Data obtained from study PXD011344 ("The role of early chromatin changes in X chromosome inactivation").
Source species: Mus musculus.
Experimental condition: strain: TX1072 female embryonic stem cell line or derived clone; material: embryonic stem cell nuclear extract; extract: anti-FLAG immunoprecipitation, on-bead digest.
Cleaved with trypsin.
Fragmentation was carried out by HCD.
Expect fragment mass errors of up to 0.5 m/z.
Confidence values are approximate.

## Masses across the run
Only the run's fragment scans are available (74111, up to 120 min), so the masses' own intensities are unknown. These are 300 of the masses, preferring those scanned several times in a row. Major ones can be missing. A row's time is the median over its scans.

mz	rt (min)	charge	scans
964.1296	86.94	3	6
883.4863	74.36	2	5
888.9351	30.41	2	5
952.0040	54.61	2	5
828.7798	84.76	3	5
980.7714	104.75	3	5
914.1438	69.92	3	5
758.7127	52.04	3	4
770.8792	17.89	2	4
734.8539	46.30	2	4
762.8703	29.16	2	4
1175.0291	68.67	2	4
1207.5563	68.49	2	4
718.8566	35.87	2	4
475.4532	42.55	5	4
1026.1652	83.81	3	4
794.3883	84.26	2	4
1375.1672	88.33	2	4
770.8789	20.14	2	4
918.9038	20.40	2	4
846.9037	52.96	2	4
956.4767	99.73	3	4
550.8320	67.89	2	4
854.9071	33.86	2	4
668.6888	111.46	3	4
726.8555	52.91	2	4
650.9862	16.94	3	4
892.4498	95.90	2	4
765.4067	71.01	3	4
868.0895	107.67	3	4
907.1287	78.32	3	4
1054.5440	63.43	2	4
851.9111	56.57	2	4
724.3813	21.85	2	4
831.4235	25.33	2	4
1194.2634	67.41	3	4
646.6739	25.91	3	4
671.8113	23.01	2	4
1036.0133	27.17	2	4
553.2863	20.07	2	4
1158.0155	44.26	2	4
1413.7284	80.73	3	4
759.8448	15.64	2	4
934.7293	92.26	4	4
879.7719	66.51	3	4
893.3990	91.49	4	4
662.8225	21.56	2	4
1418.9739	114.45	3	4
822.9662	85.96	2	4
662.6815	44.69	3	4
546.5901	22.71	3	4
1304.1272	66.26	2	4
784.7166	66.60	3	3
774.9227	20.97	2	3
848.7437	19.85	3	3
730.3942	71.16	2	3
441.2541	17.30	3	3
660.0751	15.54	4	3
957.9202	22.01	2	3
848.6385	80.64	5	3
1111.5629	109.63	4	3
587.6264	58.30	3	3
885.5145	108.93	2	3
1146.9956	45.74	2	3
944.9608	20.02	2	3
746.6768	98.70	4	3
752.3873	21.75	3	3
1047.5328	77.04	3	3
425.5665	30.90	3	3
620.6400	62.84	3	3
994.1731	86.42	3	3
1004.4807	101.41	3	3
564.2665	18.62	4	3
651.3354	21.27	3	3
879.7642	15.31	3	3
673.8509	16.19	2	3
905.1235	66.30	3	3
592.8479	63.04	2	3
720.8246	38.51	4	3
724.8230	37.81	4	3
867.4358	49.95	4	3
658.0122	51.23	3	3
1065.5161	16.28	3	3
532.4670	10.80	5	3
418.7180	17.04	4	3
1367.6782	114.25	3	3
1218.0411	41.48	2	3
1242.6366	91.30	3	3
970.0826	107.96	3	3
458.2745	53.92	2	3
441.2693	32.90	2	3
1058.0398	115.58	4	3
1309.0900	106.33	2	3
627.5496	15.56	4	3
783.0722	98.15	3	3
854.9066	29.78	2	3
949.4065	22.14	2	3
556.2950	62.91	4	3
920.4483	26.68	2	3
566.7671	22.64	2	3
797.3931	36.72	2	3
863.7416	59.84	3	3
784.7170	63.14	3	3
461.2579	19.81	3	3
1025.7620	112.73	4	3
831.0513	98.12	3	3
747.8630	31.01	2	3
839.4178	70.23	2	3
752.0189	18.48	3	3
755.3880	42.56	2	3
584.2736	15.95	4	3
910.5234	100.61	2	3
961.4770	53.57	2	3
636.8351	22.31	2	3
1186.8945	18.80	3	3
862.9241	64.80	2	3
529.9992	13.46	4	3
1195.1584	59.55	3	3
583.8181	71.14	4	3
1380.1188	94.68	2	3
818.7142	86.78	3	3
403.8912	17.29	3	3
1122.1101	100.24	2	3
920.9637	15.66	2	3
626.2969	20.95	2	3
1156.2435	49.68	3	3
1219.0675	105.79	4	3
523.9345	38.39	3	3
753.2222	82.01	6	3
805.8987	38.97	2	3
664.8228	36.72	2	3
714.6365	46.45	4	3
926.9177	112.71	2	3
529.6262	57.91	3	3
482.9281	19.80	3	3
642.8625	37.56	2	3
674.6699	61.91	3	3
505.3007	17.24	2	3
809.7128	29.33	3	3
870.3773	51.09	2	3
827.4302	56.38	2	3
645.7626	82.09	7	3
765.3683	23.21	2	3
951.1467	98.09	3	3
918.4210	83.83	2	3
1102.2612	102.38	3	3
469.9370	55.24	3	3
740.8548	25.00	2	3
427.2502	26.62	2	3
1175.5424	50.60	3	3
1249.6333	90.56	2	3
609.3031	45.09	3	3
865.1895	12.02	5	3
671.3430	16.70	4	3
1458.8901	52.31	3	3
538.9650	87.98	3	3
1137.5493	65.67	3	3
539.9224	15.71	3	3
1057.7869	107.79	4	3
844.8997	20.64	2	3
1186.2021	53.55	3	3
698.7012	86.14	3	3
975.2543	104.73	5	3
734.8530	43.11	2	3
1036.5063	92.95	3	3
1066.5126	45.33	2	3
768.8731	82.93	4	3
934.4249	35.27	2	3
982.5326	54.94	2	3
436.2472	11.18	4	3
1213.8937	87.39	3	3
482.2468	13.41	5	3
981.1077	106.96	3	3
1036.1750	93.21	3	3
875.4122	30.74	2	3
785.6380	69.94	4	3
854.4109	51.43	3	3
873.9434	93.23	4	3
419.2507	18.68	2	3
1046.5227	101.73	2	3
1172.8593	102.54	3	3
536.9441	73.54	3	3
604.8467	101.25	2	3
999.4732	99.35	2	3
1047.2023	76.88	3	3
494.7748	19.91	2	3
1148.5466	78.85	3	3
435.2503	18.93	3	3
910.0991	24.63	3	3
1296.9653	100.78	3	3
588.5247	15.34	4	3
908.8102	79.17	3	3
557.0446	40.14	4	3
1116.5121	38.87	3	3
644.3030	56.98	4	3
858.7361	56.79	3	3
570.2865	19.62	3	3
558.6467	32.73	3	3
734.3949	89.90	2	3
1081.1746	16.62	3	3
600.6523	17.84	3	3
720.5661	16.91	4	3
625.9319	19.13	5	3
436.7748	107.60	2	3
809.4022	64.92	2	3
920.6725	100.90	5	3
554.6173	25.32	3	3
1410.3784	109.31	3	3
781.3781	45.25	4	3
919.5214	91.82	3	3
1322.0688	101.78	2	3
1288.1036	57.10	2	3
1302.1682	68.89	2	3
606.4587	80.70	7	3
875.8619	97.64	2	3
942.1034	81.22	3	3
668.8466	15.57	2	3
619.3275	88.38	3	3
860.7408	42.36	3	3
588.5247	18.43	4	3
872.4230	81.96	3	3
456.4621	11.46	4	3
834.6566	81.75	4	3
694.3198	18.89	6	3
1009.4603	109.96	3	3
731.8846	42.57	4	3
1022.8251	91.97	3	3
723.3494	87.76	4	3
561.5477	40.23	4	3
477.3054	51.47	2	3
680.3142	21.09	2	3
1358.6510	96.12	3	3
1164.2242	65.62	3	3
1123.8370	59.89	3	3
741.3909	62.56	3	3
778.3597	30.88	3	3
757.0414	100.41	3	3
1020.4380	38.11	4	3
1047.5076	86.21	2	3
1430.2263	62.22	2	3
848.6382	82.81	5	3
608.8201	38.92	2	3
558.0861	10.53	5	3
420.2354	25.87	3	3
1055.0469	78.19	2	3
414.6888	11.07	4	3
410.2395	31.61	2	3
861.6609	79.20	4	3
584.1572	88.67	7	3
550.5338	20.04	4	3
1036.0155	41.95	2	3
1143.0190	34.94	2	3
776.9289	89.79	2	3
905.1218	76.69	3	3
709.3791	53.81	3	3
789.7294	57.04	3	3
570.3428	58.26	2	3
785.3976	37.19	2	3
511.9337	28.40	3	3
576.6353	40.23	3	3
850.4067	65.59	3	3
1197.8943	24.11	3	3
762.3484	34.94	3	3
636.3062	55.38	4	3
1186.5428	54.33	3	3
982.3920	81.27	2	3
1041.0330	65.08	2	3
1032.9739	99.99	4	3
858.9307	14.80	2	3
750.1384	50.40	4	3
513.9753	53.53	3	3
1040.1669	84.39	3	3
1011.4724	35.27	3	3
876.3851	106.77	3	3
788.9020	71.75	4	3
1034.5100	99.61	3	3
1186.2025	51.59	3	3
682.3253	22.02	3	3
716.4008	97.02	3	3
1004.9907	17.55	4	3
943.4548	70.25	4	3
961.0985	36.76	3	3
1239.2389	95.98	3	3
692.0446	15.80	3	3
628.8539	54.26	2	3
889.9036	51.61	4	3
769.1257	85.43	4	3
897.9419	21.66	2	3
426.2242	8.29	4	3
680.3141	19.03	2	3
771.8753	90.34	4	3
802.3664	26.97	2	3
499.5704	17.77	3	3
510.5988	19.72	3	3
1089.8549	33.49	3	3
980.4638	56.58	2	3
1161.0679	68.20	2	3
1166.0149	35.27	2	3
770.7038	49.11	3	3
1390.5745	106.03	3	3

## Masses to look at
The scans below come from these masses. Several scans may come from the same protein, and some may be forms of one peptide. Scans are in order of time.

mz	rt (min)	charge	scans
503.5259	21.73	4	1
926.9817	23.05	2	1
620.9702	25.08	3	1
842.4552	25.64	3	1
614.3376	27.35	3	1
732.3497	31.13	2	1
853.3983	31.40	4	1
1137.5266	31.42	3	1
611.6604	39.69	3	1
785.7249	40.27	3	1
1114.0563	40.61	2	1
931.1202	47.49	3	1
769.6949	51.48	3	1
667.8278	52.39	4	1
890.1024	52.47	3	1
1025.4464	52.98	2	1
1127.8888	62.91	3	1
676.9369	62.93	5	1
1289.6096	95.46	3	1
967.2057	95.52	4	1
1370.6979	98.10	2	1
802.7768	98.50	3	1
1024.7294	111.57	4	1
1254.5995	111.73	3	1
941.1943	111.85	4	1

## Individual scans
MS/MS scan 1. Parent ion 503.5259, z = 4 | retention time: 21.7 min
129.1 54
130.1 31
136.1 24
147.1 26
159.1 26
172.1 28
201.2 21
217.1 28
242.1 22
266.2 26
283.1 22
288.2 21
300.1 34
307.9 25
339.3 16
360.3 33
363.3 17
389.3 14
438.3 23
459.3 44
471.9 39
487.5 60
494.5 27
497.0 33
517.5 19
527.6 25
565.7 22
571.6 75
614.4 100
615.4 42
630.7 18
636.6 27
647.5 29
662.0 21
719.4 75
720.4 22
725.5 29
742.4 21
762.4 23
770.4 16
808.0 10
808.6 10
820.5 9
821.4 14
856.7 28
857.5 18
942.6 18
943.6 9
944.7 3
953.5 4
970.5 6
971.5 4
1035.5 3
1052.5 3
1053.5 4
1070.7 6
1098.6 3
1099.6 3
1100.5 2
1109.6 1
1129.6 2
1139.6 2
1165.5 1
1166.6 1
Annotation: 129.1 y1-18; 147.1 y1; 172.1 b2; 283.1 b3-17; 300.1 b3; 307.9 y5(2+); 517.5 y4; 571.6 y15(3+); 614.4 y5; 615.4 y5 isotope; 725.5 y6-17; 742.4 y6; 808.0 y14(2+); 856.7 y15(2+); 942.6 y8; 943.6 y8 isotope; 1053.5 y9-17; 1070.7 y9
Proposed peptide: NGQPTKDSLQSLQPLKEK
P(correct): 0.99
Source protein: Signal-induced proliferation-associated 1-like protein 3 (Sipa1l3, G3X9J0)

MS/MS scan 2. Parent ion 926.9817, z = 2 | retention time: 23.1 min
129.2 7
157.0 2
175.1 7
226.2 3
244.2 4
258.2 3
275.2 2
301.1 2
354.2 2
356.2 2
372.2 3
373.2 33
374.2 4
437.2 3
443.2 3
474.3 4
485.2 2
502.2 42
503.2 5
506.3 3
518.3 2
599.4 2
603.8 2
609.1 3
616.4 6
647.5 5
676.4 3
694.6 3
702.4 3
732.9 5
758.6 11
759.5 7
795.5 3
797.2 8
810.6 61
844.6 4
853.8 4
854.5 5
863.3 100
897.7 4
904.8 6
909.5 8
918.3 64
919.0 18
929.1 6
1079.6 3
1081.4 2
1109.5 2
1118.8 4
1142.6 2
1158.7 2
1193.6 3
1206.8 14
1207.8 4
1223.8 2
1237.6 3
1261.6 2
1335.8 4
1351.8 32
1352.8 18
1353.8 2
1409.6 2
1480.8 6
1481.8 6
Annotation: 258.2 b2; 356.2 b3-17; 373.2 b3; 374.2 b3 isotope; 474.3 a4; 485.2 b4-17; 502.2 b4; 503.2 b4 isotope; 599.4 b5; 810.6 b14(2+); 918.3 precursor-18(2+); 1142.6 b10-17; 1237.6 y11-17; 1351.8 y12; 1352.8 y12 isotope; 1480.8 y13; 1481.8 y13 isotope
Proposed peptide: RTDEPPPRPLPFTDSK
P(correct): 0.99
Source protein: Signal-induced proliferation-associated 1-like protein 3 (Sipa1l3, G3X9J0)

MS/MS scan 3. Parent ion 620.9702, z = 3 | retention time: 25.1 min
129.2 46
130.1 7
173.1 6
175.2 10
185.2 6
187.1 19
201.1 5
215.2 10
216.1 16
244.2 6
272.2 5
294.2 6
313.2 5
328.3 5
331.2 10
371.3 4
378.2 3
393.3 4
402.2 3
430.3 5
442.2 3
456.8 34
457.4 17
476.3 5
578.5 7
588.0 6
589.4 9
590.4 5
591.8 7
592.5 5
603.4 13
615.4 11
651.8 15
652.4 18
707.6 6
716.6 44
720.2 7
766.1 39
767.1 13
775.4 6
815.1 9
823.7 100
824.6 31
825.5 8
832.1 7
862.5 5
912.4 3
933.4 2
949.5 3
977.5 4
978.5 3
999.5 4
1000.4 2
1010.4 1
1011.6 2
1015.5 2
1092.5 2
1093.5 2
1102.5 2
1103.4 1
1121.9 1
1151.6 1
Annotation: 175.2 y1; 215.2 y2-17; 216.1 b2; 313.2 b3-18; 331.2 b3; 430.3 b4; 456.8 y8(2+); 578.5 y10(2+); 615.4 precursor-18(3+); 651.8 y11(2+); 716.6 y12(2+); 766.1 y13(2+); 823.7 y14(2+); 912.4 y8; 949.5 b8
Proposed peptide: SKDVEFQDGWPRSPGR
P(correct): 0.99
Source protein: Signal-induced proliferation-associated 1-like protein 3 (Sipa1l3, G3X9J0)

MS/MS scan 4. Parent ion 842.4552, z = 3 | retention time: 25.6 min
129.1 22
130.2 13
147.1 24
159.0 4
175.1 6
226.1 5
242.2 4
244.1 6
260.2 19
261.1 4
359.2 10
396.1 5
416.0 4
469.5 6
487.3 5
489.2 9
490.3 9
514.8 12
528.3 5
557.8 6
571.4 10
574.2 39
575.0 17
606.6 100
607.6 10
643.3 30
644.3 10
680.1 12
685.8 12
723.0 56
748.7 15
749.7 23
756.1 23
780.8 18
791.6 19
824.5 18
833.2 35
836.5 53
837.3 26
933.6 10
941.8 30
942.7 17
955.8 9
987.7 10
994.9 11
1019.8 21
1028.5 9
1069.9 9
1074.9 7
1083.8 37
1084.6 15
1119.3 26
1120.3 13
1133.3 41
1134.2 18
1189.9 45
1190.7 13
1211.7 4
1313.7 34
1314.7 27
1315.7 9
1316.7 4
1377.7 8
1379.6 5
Annotation: none made
Proposed peptide: unknown

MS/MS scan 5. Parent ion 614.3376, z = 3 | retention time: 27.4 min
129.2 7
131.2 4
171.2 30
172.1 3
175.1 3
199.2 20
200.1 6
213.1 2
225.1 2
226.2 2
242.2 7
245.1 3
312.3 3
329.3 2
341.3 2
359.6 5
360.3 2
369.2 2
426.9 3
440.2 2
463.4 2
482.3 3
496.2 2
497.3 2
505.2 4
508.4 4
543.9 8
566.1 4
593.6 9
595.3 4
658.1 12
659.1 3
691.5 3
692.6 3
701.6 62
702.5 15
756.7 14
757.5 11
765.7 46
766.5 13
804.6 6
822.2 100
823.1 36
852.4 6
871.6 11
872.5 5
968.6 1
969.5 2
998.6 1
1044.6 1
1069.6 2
Annotation: 171.2 a2; 175.1 y1; 199.2 b2; 312.3 b3; 440.2 b4; 508.4 y8(2+); 543.9 y9(2+); 593.6 y10(2+); 658.1 y11(2+); 701.6 y12(2+); 756.7 y13-18(2+) or y13-17(2+); 765.7 y13(2+); 822.2 y14(2+); 871.6 y15(2+)
Proposed peptide: VVLQSEVASLRQNNQR
P(correct): 0.99
Source protein: Signal-induced proliferation-associated 1-like protein 3 (Sipa1l3, G3X9J0)

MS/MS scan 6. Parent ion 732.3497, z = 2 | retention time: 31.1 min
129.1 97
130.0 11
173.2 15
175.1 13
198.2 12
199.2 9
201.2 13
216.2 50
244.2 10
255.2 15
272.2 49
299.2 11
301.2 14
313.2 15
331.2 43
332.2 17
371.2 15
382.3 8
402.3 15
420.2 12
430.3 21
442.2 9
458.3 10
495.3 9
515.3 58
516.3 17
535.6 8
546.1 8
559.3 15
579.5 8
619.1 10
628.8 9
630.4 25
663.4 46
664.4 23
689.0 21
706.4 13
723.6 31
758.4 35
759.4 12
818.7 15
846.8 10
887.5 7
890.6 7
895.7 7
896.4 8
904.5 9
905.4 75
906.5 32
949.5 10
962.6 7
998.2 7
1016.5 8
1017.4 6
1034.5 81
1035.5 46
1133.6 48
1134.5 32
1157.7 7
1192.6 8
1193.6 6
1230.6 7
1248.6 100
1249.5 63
Compared with scan 3, the neutral mass is about 397.20 Da lighter. The peaks in common include scan 3's b2, b3, b4, b8 and y1. Moved by the same mass: scan 3's y8 to 515.3 (y4 here).
Annotation: 175.1 y1; 198.2 b2-18; 216.2 b2; 255.2 y2-17; 272.2 y2; 313.2 b3-18; 331.2 b3; 402.3 a4; 430.3 b4; 458.3 y3; 515.3 y4; 516.3 y4 isotope; 559.3 b5; 630.4 y5; 689.0 y11(2+); 706.4 b6; 723.6 precursor-18(2+); 758.4 y6; 759.4 y6 isotope; 887.5 y7-18; 905.4 y7; 906.5 y7 isotope; 949.5 b8; 1016.5 y8-18; 1034.5 y8; 1035.5 y8 isotope; 1133.6 y9; 1134.5 y9 isotope; 1192.6 b10; 1193.6 b10 isotope; 1230.6 y10-18; 1248.6 y10; 1249.5 y10 isotope
Proposed peptide: SKDVEFQDGWPR
P(correct): 0.99
Source protein: Signal-induced proliferation-associated 1-like protein 3 (Sipa1l3, G3X9J0)

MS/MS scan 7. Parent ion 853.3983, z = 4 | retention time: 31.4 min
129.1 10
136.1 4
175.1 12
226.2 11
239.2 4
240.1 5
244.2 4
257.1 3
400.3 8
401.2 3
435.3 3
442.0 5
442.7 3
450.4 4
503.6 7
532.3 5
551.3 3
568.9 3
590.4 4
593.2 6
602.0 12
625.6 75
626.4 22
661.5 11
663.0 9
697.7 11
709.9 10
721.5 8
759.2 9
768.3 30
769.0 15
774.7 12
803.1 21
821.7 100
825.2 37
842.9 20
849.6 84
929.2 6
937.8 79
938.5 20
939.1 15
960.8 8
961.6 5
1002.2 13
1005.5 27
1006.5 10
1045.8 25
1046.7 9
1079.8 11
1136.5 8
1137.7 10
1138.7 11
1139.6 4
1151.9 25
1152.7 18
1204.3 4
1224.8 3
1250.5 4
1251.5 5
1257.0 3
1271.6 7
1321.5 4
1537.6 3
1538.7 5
Annotation: 129.1 a1; 136.1 imm. Y; 175.1 y1; 400.3 b3; 401.2 b3 isotope; 435.3 y3; 450.4 y8(2+); 503.6 b8(2+); 532.3 y4; 551.3 y10(2+); 568.9 b9(2+); 602.0 y11(2+); 625.6 y17(3+); 661.5 b11(2+); 697.7 y19(3+); 709.9 y13(2+); 721.5 y20(3+); 759.2 y21(3+); 774.7 y14(2+); 803.1 y22(3+); 825.2 y15(2+); 937.8 y17(2+); 960.8 b26(3+); 1002.2 y18(2+); 1005.5 b8; 1006.5 b8 isotope; 1045.8 y19(2+); 1079.8 b29(3+) or y29-18(3+); 1136.5 b9; 1250.5 b10; 1321.5 b11; 1537.6 b13
Proposed peptide: RGWPETYDMNASEPKTESETTTPGGRPPYR
P(correct): 0.99
Source protein: Signal-induced proliferation-associated 1-like protein 3 (Sipa1l3, G3X9J0)

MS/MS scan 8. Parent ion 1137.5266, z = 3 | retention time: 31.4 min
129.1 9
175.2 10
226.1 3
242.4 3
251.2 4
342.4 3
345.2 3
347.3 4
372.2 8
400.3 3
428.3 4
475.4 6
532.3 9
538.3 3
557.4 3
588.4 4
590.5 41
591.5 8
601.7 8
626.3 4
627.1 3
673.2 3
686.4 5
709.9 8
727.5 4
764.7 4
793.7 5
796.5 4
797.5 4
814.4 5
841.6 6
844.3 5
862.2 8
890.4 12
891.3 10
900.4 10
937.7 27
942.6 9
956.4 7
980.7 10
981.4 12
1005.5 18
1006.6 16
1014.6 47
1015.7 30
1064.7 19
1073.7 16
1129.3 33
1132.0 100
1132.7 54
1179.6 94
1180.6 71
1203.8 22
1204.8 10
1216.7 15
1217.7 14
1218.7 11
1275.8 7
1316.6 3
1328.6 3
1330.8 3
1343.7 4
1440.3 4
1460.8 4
Same neutral mass as scan 7, in a different charge state and at about the same time. Shared peaks include scan 7's b3, b8, y1, y4, y13(2+) and y17(2+).
Annotation: 129.1 a1; 175.2 y1; 372.2 a3; 400.3 b3; 532.3 y4; 626.3 b5; 709.9 y13(2+); 890.4 b7; 937.7 y17(2+); 1005.5 b8; 1129.3 y21-18(2+); 1203.8 y22(2+); 1440.3 b26(2+)
Proposed peptide: RGWPETYDMNASEPKTESETTTPGGRPPYR
P(correct): 0.90
Source protein: Signal-induced proliferation-associated 1-like protein 3 (Sipa1l3, G3X9J0)

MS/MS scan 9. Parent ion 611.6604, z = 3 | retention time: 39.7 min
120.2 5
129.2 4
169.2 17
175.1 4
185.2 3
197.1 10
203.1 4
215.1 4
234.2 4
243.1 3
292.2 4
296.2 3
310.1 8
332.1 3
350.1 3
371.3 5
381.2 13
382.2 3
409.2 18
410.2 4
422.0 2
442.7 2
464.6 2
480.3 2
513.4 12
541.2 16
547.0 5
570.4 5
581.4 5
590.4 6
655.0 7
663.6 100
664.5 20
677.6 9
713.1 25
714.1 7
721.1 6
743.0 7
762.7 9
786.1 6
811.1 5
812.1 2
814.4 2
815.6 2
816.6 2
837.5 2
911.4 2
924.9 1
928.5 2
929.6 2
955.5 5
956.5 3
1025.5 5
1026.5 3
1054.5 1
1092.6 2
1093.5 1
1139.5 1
Annotation: 120.2 imm. F; 129.2 y1-18; 185.2 a2; 234.2 y2; 292.2 b3-18; 310.1 b3; 371.3 y3; 381.2 a4; 409.2 b4; 410.2 b4 isotope; 541.2 y9(2+) or y14(3+); 581.4 y5; 663.6 y11(2+); 713.1 y12(2+); 762.7 y13(2+); 811.1 y14(2+)
Proposed peptide: (pyro)-QTPVVPFRESQPLHSK
P(correct): 0.99
Source protein: Signal-induced proliferation-associated 1-like protein 3 (Sipa1l3, G3X9J0)

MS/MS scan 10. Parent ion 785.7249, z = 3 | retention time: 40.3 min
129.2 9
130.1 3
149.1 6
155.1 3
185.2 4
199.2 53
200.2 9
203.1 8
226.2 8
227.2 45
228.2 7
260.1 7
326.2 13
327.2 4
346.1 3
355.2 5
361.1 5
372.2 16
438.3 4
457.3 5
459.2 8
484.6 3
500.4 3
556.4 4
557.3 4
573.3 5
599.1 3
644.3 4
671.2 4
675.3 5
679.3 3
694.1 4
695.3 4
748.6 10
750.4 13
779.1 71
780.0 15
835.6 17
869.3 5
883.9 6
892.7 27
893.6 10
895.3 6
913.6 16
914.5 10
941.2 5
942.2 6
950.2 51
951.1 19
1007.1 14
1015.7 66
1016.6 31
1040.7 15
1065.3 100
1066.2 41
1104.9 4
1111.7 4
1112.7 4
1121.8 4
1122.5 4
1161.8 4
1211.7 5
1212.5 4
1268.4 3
Annotation: 129.2 y1-18; 199.2 a2; 227.2 b2; 326.2 b3; 355.2 y3-17; 372.2 y3; 457.3 b4; 459.2 y4; 573.3 y10(2+); 644.3 y6; 748.6 b13(2+); 750.4 y13(2+); 779.1 y14(2+); 835.6 y15(2+); 892.7 y16(2+); 950.2 y17(2+); 1015.7 y18(2+); 1040.7 b19(2+); 1065.3 y19(2+); 1121.8 y20(2+)
Proposed peptide: LIVMDNLGPEQERDTGQSPQK
P(correct): 0.99
Source protein: Signal-induced proliferation-associated 1-like protein 3 (Sipa1l3, G3X9J0)

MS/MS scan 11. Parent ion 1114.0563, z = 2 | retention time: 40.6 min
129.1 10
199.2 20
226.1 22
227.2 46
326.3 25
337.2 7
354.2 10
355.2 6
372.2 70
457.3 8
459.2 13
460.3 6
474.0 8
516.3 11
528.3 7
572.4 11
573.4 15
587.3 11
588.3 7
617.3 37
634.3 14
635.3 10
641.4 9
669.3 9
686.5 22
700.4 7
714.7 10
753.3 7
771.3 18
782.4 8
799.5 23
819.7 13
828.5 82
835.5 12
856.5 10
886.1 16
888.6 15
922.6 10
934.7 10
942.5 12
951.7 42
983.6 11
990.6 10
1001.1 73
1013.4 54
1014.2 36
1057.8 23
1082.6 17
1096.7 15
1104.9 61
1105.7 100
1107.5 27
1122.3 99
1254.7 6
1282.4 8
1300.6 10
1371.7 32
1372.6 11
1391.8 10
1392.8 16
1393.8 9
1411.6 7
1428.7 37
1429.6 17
Annotation: 129.1 y1-18; 199.2 a2; 227.2 b2; 326.3 b3; 354.2 y3-18; 372.2 y3; 457.3 b4; 459.2 y4; 516.3 y5; 572.4 b5; 573.4 y10(2+); 617.3 y6; 669.3 b6-17; 686.5 b6 or y12(2+); 771.3 y14(2+) or a7; 782.4 b7-17; 799.5 b7; 828.5 y15(2+); 856.5 b8; 886.1 y16(2+); 888.6 y8; 942.5 y17-18(2+); 951.7 y17(2+); 1001.1 y18(2+); 1057.8 y19(2+); 1082.6 b10; 1104.9 precursor-18(2+); 1371.7 y12; 1372.6 y12 isotope; 1411.6 y13-17; 1428.7 y13; 1429.6 y13 isotope
Proposed peptide: LIVMDNLGPEQERDTGSPQK
P(correct): 0.99
Source protein: a variant or close relative of Signal-induced proliferation-associated 1-like protein 3 (Sipa1l3, G3X9J0)

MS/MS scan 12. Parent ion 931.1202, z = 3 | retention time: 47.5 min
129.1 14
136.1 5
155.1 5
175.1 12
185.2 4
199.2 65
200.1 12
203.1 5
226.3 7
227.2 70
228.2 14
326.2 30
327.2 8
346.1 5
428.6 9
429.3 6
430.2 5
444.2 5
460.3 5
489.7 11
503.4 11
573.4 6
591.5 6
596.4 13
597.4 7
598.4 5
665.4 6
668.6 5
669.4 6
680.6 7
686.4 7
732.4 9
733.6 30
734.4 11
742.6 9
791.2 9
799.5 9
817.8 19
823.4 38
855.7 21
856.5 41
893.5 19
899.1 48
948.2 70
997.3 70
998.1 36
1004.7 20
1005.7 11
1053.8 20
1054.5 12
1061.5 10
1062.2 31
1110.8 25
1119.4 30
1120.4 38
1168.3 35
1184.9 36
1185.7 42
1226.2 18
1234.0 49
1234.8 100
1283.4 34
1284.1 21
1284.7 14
Relative to scan 11, the neutral mass is about 564.24 Da heavier. Shared peaks include that scan's b2, b3 and b7. Shifted by that mass, divided by the ion's charge: that scan's y15(2+) to 1110.8 (y19(2+) here), y16(2+) to 1168.3 (y20(2+) here), y17(2+) to 1234.0 (y21(2+) here), y18(2+) to 1283.4 (y22(2+) here).
Annotation: 175.1 y1; 199.2 a2; 227.2 b2; 326.2 b3; 428.6 y7(2+) or b8(2+); 503.4 y4; 591.5 y10(2+); 669.4 b6-17; 686.4 b6; 742.6 y13-98(2+) or y6-17; 791.2 y13(2+); 799.5 b7; 855.7 y14(2+) or y22(3+); 856.5 y7 or b8; 893.5 y23(3+); 948.2 y17-98(2+); 997.3 y17(2+); 1004.7 y18-98(2+); 1053.8 y18(2+); 1054.5 a10; 1061.5 y19-98(2+); 1110.8 y19(2+); 1119.4 y20-98(2+); 1168.3 y20(2+); 1184.9 y21-98(2+); 1234.0 y21(2+); 1283.4 y22(2+)
Proposed peptide: LIVMDNLGPEQERDTGS(ph)PQKSLQR
P(correct): 0.90
Source protein: a variant or close relative of Signal-induced proliferation-associated 1-like protein 3 (Sipa1l3, G3X9J0)

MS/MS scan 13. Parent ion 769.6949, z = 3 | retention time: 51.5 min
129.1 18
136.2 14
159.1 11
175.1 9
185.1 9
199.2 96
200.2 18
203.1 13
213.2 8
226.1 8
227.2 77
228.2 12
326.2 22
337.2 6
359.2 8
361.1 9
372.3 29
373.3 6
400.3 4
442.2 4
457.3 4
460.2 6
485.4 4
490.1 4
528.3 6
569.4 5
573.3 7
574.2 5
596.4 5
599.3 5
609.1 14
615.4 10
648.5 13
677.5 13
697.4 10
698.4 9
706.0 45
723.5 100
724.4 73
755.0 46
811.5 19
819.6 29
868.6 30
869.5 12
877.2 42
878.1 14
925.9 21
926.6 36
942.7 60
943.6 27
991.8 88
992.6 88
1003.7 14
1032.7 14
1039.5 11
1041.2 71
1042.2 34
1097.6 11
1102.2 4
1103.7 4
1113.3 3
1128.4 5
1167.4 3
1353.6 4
Compared with scan 11, the neutral mass is about 79.96 Da heavier. The peaks in common include that scan's b2, b3, b4 and y3. Moved by the same mass, divided by the ion's charge: scan 11's y5 to 596.4, y6 to 697.4, y15(2+) to 868.6, y16(2+) to 925.9, y17(2+) to 991.8.
Annotation: 129.1 y1-18; 199.2 a2; 227.2 b2; 326.2 b3; 372.3 y3; 373.3 y3 isotope; 400.3 b7(2+); 457.3 b4; 596.4 y5; 599.3 y6-98; 677.5 y12-98(2+) or y11(2+); 697.4 y6; 706.0 y13-98(2+); 755.0 y13(2+); 811.5 y14(2+); 819.6 y15-98(2+); 868.6 y15(2+); 877.2 y16-98(2+); 925.9 y16(2+); 942.7 y17-98(2+); 991.8 y17(2+); 1041.2 y18(2+); 1097.6 y19(2+) or y9; 1353.6 y12-98
Proposed peptide: LIVMDNLGPEQERDTGS(ph)PQK
P(correct): 0.95
Source protein: a variant or close relative of Signal-induced proliferation-associated 1-like protein 3 (Sipa1l3, G3X9J0)

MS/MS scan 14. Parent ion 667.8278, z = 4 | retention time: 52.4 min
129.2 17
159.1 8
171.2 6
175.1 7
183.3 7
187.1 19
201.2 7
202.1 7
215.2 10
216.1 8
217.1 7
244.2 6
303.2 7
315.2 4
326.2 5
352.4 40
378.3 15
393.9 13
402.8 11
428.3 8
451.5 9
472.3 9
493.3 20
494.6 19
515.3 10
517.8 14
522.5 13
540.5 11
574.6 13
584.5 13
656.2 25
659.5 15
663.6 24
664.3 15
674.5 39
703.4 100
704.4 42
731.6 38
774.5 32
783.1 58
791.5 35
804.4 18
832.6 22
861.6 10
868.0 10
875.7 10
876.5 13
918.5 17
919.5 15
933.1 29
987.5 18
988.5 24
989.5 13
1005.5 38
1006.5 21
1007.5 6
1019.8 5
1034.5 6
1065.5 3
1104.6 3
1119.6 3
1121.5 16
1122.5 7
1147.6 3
Annotation: 129.2 y1-18; 187.1 y2-17; 352.4 y7(2+); 378.3 y4; 402.8 y8(2+); 493.3 y5; 515.3 b4; 517.8 b8(2+); 522.5 b13(3+); 574.6 b9(2+); 584.5 b15(3+); 656.2 b17(3+); 663.6 precursor-18(4+); 674.5 b11(2+); 703.4 y7; 704.4 y7 isotope; 731.6 b12(2+); 783.1 b13(2+); 791.5 b6; 804.4 y8; 832.6 b14(2+); 875.7 y17(2+); 918.5 y9; 933.1 b16(2+); 988.5 y10-17; 989.5 y10-17 isotope; 1005.5 y10; 1006.5 y10 isotope; 1034.5 b8; 1104.6 y11; 1119.6 a9; 1147.6 b9
Proposed peptide: TRQEYLKDLAENCVSNTPIDSSGK
P(correct): 0.99
Source protein: Signal-induced proliferation-associated 1-like protein 3 (Sipa1l3, G3X9J0)

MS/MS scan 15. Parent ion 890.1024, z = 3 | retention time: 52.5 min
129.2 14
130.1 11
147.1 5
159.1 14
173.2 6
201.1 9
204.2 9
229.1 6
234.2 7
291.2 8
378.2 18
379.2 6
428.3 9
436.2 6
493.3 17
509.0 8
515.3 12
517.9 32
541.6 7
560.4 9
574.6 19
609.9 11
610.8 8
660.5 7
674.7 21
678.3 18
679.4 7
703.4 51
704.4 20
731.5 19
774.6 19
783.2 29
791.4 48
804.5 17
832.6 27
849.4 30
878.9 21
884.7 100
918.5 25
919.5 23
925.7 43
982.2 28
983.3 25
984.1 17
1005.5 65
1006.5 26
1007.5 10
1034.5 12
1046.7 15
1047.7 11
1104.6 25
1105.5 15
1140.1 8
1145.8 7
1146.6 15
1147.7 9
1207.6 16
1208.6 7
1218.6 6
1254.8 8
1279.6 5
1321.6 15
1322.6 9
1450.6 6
The same neutral mass as scan 14, in a different charge state and at about the same time. Shared peaks include that scan's b14(2+), y4, y5, y7, y8, y9, y10 and y11.
Annotation: 129.2 y1-18; 147.1 y1; 204.2 y2; 291.2 y3; 378.2 y4; 379.2 y4 isotope; 493.3 y5; 515.3 b4; 517.9 b8(2+); 574.6 b9(2+); 609.9 b10(2+); 674.7 b11(2+); 678.3 b5; 679.4 b5 isotope; 703.4 y7; 704.4 y7 isotope; 731.5 b12(2+); 783.2 b13(2+); 791.4 b6; 804.5 y8; 832.6 b14(2+); 918.5 y9; 1005.5 y10; 1006.5 y10 isotope; 1034.5 b8; 1104.6 y11; 1105.5 y11 isotope; 1207.6 y12; 1208.6 y12 isotope; 1218.6 b10; 1321.6 y13; 1322.6 y13 isotope; 1450.6 y14
Proposed peptide: TRQEYLKDLAENCVSNTPIDSSGK
P(correct): 0.99
Source protein: Signal-induced proliferation-associated 1-like protein 3 (Sipa1l3, G3X9J0)

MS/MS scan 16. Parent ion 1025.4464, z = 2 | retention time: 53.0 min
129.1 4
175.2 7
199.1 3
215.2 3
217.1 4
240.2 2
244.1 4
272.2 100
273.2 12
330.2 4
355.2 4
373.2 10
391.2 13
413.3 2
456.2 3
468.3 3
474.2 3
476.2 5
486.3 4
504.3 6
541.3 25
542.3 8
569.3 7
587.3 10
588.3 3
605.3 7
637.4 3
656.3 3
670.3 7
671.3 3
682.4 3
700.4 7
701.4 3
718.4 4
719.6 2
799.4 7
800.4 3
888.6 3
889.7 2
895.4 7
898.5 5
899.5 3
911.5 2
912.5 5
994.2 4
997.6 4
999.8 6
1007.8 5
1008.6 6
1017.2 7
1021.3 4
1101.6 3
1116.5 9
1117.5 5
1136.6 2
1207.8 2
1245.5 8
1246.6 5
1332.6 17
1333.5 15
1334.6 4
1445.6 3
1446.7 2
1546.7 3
Annotation: 244.1 b3-18; 272.2 y2; 373.2 b4-18; 391.2 b4; 476.2 a5; 486.3 b5-18; 504.3 b5; 541.3 y5; 542.3 y5 isotope; 587.3 b6-18; 605.3 b6; 670.3 y6; 671.3 y6 isotope; 700.4 b7-18; 701.4 b7-18 isotope; 718.4 b7; 719.6 b7 isotope; 799.4 y7; 800.4 y7 isotope; 898.5 y8; 899.5 y8 isotope; 1116.5 y10; 1117.5 y10 isotope; 1245.5 y11; 1246.6 y11 isotope; 1332.6 y12; 1333.5 y12 isotope; 1445.6 y13; 1446.7 y13 isotope; 1546.7 y14
Proposed peptide: SSSEITLSECDVEEPGDPR
P(correct): 0.99
Source protein: Signal-induced proliferation-associated 1-like protein 3 (Sipa1l3, G3X9J0)

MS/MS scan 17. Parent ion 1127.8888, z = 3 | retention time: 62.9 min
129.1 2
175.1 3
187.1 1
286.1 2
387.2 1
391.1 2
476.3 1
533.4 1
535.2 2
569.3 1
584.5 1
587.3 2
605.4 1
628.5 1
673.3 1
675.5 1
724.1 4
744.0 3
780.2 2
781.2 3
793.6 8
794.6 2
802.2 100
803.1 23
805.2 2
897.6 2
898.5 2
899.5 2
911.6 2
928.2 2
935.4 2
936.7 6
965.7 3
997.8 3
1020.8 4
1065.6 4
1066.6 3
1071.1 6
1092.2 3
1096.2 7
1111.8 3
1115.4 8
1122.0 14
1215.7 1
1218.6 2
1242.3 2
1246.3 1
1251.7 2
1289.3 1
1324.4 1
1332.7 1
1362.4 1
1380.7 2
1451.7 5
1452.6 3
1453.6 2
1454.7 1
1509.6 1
Annotation: 744.0 y20(3+); 802.2 y14(2+); 898.5 y8; 899.5 y8 isotope; 936.7 y17(2+); 997.8 y27(3+); 1065.6 y19(2+); 1115.4 y20(2+)
Proposed peptide: SSSEITLSECDVEEPGDPRGTRHPGVLPLFR as its M+1 isotope
P(correct): 0.40
Source protein: Signal-induced proliferation-associated 1-like protein 3 (Sipa1l3, G3X9J0), if the peptide is right

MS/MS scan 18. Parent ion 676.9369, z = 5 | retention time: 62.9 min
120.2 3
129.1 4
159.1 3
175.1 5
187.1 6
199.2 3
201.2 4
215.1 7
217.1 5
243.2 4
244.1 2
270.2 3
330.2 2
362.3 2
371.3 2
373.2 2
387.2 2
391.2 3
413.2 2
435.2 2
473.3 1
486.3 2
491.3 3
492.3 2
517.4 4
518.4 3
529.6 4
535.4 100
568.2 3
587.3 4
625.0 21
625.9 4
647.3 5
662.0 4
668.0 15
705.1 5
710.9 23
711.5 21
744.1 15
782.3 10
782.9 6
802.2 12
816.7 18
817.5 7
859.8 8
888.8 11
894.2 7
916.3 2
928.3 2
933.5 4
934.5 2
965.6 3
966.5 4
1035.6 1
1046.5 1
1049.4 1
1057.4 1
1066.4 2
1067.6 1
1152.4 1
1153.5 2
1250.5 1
Annotation: 120.2 imm. F; 391.2 b4; 587.3 b6-18; 625.0 y17(3+); 668.0 y18(3+); 710.9 y19(3+); 744.1 y20(3+) or y6; 782.3 y21(3+); 802.2 y14(2+); 816.7 y22(3+); 859.8 y15(2+) or y23(3+); 888.8 y24(3+); 1035.6 y9
Proposed peptide: SSSEITLSECDVEEPGDPRGTRHPGVLPLFR
P(correct): 0.99
Source protein: Signal-induced proliferation-associated 1-like protein 3 (Sipa1l3, G3X9J0)

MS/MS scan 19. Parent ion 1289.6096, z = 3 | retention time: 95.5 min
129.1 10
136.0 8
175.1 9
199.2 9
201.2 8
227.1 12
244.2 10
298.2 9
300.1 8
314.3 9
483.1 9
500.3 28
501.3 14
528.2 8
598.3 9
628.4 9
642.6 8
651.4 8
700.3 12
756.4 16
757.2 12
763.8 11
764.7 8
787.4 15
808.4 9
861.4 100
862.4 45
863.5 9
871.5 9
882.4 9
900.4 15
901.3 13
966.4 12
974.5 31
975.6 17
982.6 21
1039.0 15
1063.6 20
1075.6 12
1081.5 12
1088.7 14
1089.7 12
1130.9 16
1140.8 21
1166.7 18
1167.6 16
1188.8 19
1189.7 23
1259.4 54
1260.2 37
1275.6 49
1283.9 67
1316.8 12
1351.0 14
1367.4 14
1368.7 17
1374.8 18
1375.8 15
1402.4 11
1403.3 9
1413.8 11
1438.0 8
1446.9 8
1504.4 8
Annotation: 136.0 imm. Y; 175.1 y1; 199.2 b2-18; 500.3 y4; 700.3 b7; 756.4 y13(2+); 787.4 b8; 861.4 y7; 862.4 y7 isotope; 882.4 b9-18; 900.4 b9; 974.5 y8; 975.6 y8 isotope; 982.6 b17(2+); 1039.0 b18(2+); 1063.6 b10; 1188.8 y10; 1275.6 y11; 1374.8 y12; 1375.8 y12 isotope; 1402.4 y23(2+); 1438.0 b25-18(2+); 1446.9 b25(2+)
Proposed peptide: TDSTGTHSLYTTYQDYEIMFHVSTLLPYTPNNR as its M+1 isotope
P(correct): 0.90
Source protein: Signal-induced proliferation-associated 1-like protein 3 (Sipa1l3, G3X9J0)

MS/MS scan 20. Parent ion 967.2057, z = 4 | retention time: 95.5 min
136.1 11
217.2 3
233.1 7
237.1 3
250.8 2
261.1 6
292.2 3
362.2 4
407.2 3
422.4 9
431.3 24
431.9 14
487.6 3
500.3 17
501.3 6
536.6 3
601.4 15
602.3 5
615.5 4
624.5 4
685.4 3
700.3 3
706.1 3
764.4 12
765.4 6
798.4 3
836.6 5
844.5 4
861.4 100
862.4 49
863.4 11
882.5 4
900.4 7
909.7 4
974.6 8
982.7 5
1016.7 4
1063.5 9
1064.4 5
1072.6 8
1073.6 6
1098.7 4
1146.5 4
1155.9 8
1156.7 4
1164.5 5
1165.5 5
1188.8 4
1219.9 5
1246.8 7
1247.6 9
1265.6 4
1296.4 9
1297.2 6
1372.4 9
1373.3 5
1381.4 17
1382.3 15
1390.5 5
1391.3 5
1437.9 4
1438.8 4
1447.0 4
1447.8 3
Annotation: 136.1 imm. Y; 217.2 b2; 250.8 y4(2+); 431.3 y7(2+); 500.3 y4; 501.3 y4 isotope; 601.4 y5; 602.3 y5 isotope; 700.3 b7; 764.4 y6; 765.4 y6 isotope; 836.6 b15(2+); 844.5 y7-17; 861.4 y7; 862.4 y7 isotope; 882.5 b9-18; 900.4 b9; 974.6 y8; 1016.7 y17(2+); 1063.5 b10; 1064.4 b10 isotope; 1155.9 y19(2+); 1164.5 b11; 1188.8 y10; 1246.8 b21(2+); 1247.6 b12-18; 1265.6 b12; 1296.4 b22(2+); 1381.4 b24-18(2+)
Proposed peptide: TDSTGTHSLYTTYQDYEIMFHVSTLLPYTPNNR
P(correct): 0.99
Source protein: Signal-induced proliferation-associated 1-like protein 3 (Sipa1l3, G3X9J0)

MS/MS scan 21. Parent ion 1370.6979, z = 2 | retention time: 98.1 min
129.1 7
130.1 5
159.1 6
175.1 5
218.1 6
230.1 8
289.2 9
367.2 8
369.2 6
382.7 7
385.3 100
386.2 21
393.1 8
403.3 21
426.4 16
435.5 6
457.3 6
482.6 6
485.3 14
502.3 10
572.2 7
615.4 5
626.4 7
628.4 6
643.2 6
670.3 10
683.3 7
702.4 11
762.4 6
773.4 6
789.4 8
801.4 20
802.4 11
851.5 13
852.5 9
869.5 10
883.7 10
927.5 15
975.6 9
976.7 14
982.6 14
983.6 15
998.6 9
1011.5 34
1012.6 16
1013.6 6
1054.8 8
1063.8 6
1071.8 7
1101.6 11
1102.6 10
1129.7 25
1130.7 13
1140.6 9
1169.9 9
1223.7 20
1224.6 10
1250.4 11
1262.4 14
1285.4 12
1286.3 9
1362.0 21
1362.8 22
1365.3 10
Annotation: 159.1 imm. W; 218.1 y2; 289.2 y3; 367.2 b3-18; 385.3 b3; 403.3 y4; 485.3 y5-17; 502.3 y5; 615.4 y6; 670.3 b6; 702.4 y7; 762.4 b15(2+); 773.4 a7; 789.4 y8; 801.4 b7; 802.4 b7 isotope; 975.6 y9; 976.7 b18(2+); 983.6 a9; 1011.5 b9; 1012.6 b9 isotope; 1101.6 y21(2+); 1223.7 b11; 1224.6 b11 isotope; 1362.0 precursor-18(2+)
Proposed peptide: RLDPGMMPLPDTAAGLEWSSLVNAAK
P(correct): 0.99
Source protein: Signal-induced proliferation-associated 1-like protein 3 (Sipa1l3, G3X9J0)

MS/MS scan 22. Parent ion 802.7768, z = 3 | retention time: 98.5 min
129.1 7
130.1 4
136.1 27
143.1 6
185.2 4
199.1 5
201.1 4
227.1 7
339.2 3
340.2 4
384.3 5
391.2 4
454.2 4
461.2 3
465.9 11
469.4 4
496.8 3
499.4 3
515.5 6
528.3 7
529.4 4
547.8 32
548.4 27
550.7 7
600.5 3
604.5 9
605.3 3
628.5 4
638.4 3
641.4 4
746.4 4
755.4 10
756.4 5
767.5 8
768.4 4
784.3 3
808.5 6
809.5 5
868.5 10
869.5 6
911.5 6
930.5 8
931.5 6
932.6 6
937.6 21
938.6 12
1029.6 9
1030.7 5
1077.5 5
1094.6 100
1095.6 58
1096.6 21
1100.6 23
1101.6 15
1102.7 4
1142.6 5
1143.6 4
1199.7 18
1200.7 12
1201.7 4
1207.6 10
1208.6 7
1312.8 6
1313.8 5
Annotation: 136.1 imm. Y; 143.1 a2; 391.2 y3; 469.4 b9(2+); 499.4 y8(2+); 528.3 y4; 547.8 y9(2+); 550.7 b10(2+); 600.5 b11(2+); 604.5 y10(2+); 641.4 y5; 755.4 y6; 756.4 y6 isotope; 808.5 b8; 868.5 y7; 869.5 y7 isotope; 937.6 b9; 938.6 b9 isotope; 1077.5 y9-17; 1094.6 y9; 1095.6 y9 isotope; 1100.6 b10; 1101.6 b10 isotope; 1199.7 b11; 1200.7 b11 isotope; 1207.6 y10; 1208.6 y10 isotope; 1312.8 b12; 1313.8 b12 isotope
Proposed peptide: GLPLKDALEYVIPELNIHCLR
P(correct): 0.99
Source protein: Signal-induced proliferation-associated 1-like protein 3 (Sipa1l3, G3X9J0)

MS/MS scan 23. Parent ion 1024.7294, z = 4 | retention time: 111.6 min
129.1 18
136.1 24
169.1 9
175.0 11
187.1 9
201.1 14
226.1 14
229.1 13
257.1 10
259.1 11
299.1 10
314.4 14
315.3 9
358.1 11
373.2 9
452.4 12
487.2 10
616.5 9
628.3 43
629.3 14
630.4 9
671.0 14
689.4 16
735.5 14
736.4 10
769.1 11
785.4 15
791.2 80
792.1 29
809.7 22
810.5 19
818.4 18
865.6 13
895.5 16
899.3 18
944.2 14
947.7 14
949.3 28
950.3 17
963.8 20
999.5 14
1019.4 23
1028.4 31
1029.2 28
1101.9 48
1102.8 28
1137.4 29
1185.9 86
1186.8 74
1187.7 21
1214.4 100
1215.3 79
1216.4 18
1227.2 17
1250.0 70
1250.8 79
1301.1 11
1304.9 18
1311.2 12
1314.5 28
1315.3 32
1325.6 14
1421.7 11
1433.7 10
Annotation: 136.1 imm. Y; 229.1 a3; 257.1 b3; 452.4 y4; 689.4 b7; 769.1 y14(2+); 791.2 y21(3+); 818.4 b8; 895.5 y8; 899.3 y16(2+); 949.3 b9; 950.3 b9 isotope; 1028.4 y18(2+); 1101.9 y19(2+); 1137.4 y20(2+); 1185.9 y21(2+); 1214.4 y22(2+); 1250.0 y23(2+); 1314.5 y24(2+); 1421.7 y13
Proposed peptide: AGQSSEEEMYNNEEAGPAFEEFLDLLGDKVCLKGFTK
P(correct): 0.99
Source protein: Signal-induced proliferation-associated 1-like protein 3 (Sipa1l3, G3X9J0)

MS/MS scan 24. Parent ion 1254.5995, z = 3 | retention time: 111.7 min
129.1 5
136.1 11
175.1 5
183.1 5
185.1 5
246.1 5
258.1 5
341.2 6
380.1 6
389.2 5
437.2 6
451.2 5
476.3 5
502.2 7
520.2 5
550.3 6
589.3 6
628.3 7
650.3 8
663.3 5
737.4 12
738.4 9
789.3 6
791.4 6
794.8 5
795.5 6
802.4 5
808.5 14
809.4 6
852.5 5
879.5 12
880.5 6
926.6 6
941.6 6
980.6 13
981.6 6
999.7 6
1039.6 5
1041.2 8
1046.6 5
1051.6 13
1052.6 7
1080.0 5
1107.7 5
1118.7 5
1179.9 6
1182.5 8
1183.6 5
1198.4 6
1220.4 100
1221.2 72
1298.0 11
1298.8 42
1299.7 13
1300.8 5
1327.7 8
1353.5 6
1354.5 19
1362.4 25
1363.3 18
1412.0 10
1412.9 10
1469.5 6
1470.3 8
Annotation: 136.1 imm. Y; 175.1 y1; 246.1 y2; 437.2 b4; 852.5 y14(2+); 999.7 y16(2+); 1039.6 b10; 1220.4 y20(2+); 1298.0 y22(2+); 1362.4 y23(2+) or y11; 1412.0 y24(2+); 1469.5 y25(2+)
Proposed peptide: EYGSTSSIDVQGVPEQSFFDILNEFRSEQPEAR
P(correct): 0.90
Source protein: Signal-induced proliferation-associated 1-like protein 3 (Sipa1l3, G3X9J0)

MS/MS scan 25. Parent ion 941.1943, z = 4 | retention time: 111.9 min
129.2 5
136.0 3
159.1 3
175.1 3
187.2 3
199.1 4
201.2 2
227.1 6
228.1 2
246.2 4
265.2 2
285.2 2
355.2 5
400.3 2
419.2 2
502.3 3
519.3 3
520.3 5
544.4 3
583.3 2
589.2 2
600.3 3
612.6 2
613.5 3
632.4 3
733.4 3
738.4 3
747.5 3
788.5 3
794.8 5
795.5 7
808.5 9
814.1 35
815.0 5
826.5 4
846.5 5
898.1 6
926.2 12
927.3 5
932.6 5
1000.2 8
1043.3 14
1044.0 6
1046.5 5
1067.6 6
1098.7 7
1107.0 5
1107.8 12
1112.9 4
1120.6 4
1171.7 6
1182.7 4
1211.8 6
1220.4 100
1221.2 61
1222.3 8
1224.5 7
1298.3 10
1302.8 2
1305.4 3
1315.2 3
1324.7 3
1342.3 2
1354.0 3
The same neutral mass as scan 24, at another charge and at about the same time. Recurring here: scan 24's y1, y2, y20(2+) and y22(2+).
Annotation: 136.0 imm. Y; 175.1 y1; 246.2 y2; 265.2 a2; 419.2 b4-18; 583.3 y5-17; 600.3 y5; 814.1 y20(3+); 926.2 y15(2+); 1043.3 y17(2+); 1107.0 y18(2+); 1171.7 y19(2+); 1220.4 y20(2+); 1224.5 b12; 1298.3 y22(2+)
Proposed peptide: EYGSTSSIDVQGVPEQSFFDILNEFRSEQPEAR
P(correct): 0.90
Source protein: Signal-induced proliferation-associated 1-like protein 3 (Sipa1l3, G3X9J0)

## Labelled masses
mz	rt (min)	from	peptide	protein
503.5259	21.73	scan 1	NGQPTKDSLQSLQPLKEK	Sipa1l3
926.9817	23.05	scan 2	RTDEPPPRPLPFTDSK	Sipa1l3
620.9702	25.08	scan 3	SKDVEFQDGWPRSPGR	Sipa1l3
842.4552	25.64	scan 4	unknown	-
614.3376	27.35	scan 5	VVLQSEVASLRQNNQR	Sipa1l3
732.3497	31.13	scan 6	SKDVEFQDGWPR	Sipa1l3
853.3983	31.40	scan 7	RGWPETYDMNASEPKTESETTTPGGRPPYR	Sipa1l3
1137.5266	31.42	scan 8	RGWPETYDMNASEPKTESETTTPGGRPPYR	Sipa1l3
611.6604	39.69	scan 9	(pyro)-QTPVVPFRESQPLHSK	Sipa1l3
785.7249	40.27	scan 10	LIVMDNLGPEQERDTGQSPQK	Sipa1l3
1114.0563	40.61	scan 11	LIVMDNLGPEQERDTGSPQK	a variant or close relative of Sipa1l3
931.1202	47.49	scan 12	LIVMDNLGPEQERDTGS(ph)PQKSLQR	a variant or close relative of Sipa1l3
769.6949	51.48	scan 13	LIVMDNLGPEQERDTGS(ph)PQK	a variant or close relative of Sipa1l3
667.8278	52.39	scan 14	TRQEYLKDLAENCVSNTPIDSSGK	Sipa1l3
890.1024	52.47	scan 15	TRQEYLKDLAENCVSNTPIDSSGK	Sipa1l3
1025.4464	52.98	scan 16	SSSEITLSECDVEEPGDPR	Sipa1l3
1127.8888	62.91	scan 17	SSSEITLSECDVEEPGDPRGTRHPGVLPLFR as its M+1 isotope (only a guess)	Sipa1l3, if the peptide is right
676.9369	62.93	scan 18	SSSEITLSECDVEEPGDPRGTRHPGVLPLFR	Sipa1l3
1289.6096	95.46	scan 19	TDSTGTHSLYTTYQDYEIMFHVSTLLPYTPNNR as its M+1 isotope	Sipa1l3
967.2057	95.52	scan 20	TDSTGTHSLYTTYQDYEIMFHVSTLLPYTPNNR	Sipa1l3
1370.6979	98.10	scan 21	RLDPGMMPLPDTAAGLEWSSLVNAAK	Sipa1l3
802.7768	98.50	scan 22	GLPLKDALEYVIPELNIHCLR	Sipa1l3
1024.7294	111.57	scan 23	AGQSSEEEMYNNEEAGPAFEEFLDLLGDKVCLKGFTK	Sipa1l3
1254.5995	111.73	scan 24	EYGSTSSIDVQGVPEQSFFDILNEFRSEQPEAR	Sipa1l3
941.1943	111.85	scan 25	EYGSTSSIDVQGVPEQSFFDILNEFRSEQPEAR	Sipa1l3

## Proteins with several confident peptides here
- Scans 1, 2, 3, 5, 6, 7, 8, 9, 10, 11, 12, 13, 14, 15, 16, 18, 19, 20, 21, 22, 23, 24 and 25: 18 peptides of Signal-induced proliferation-associated 1-like protein 3 (Sipa1l3, G3X9J0) or of its close relatives. Scan 17 may belong here too.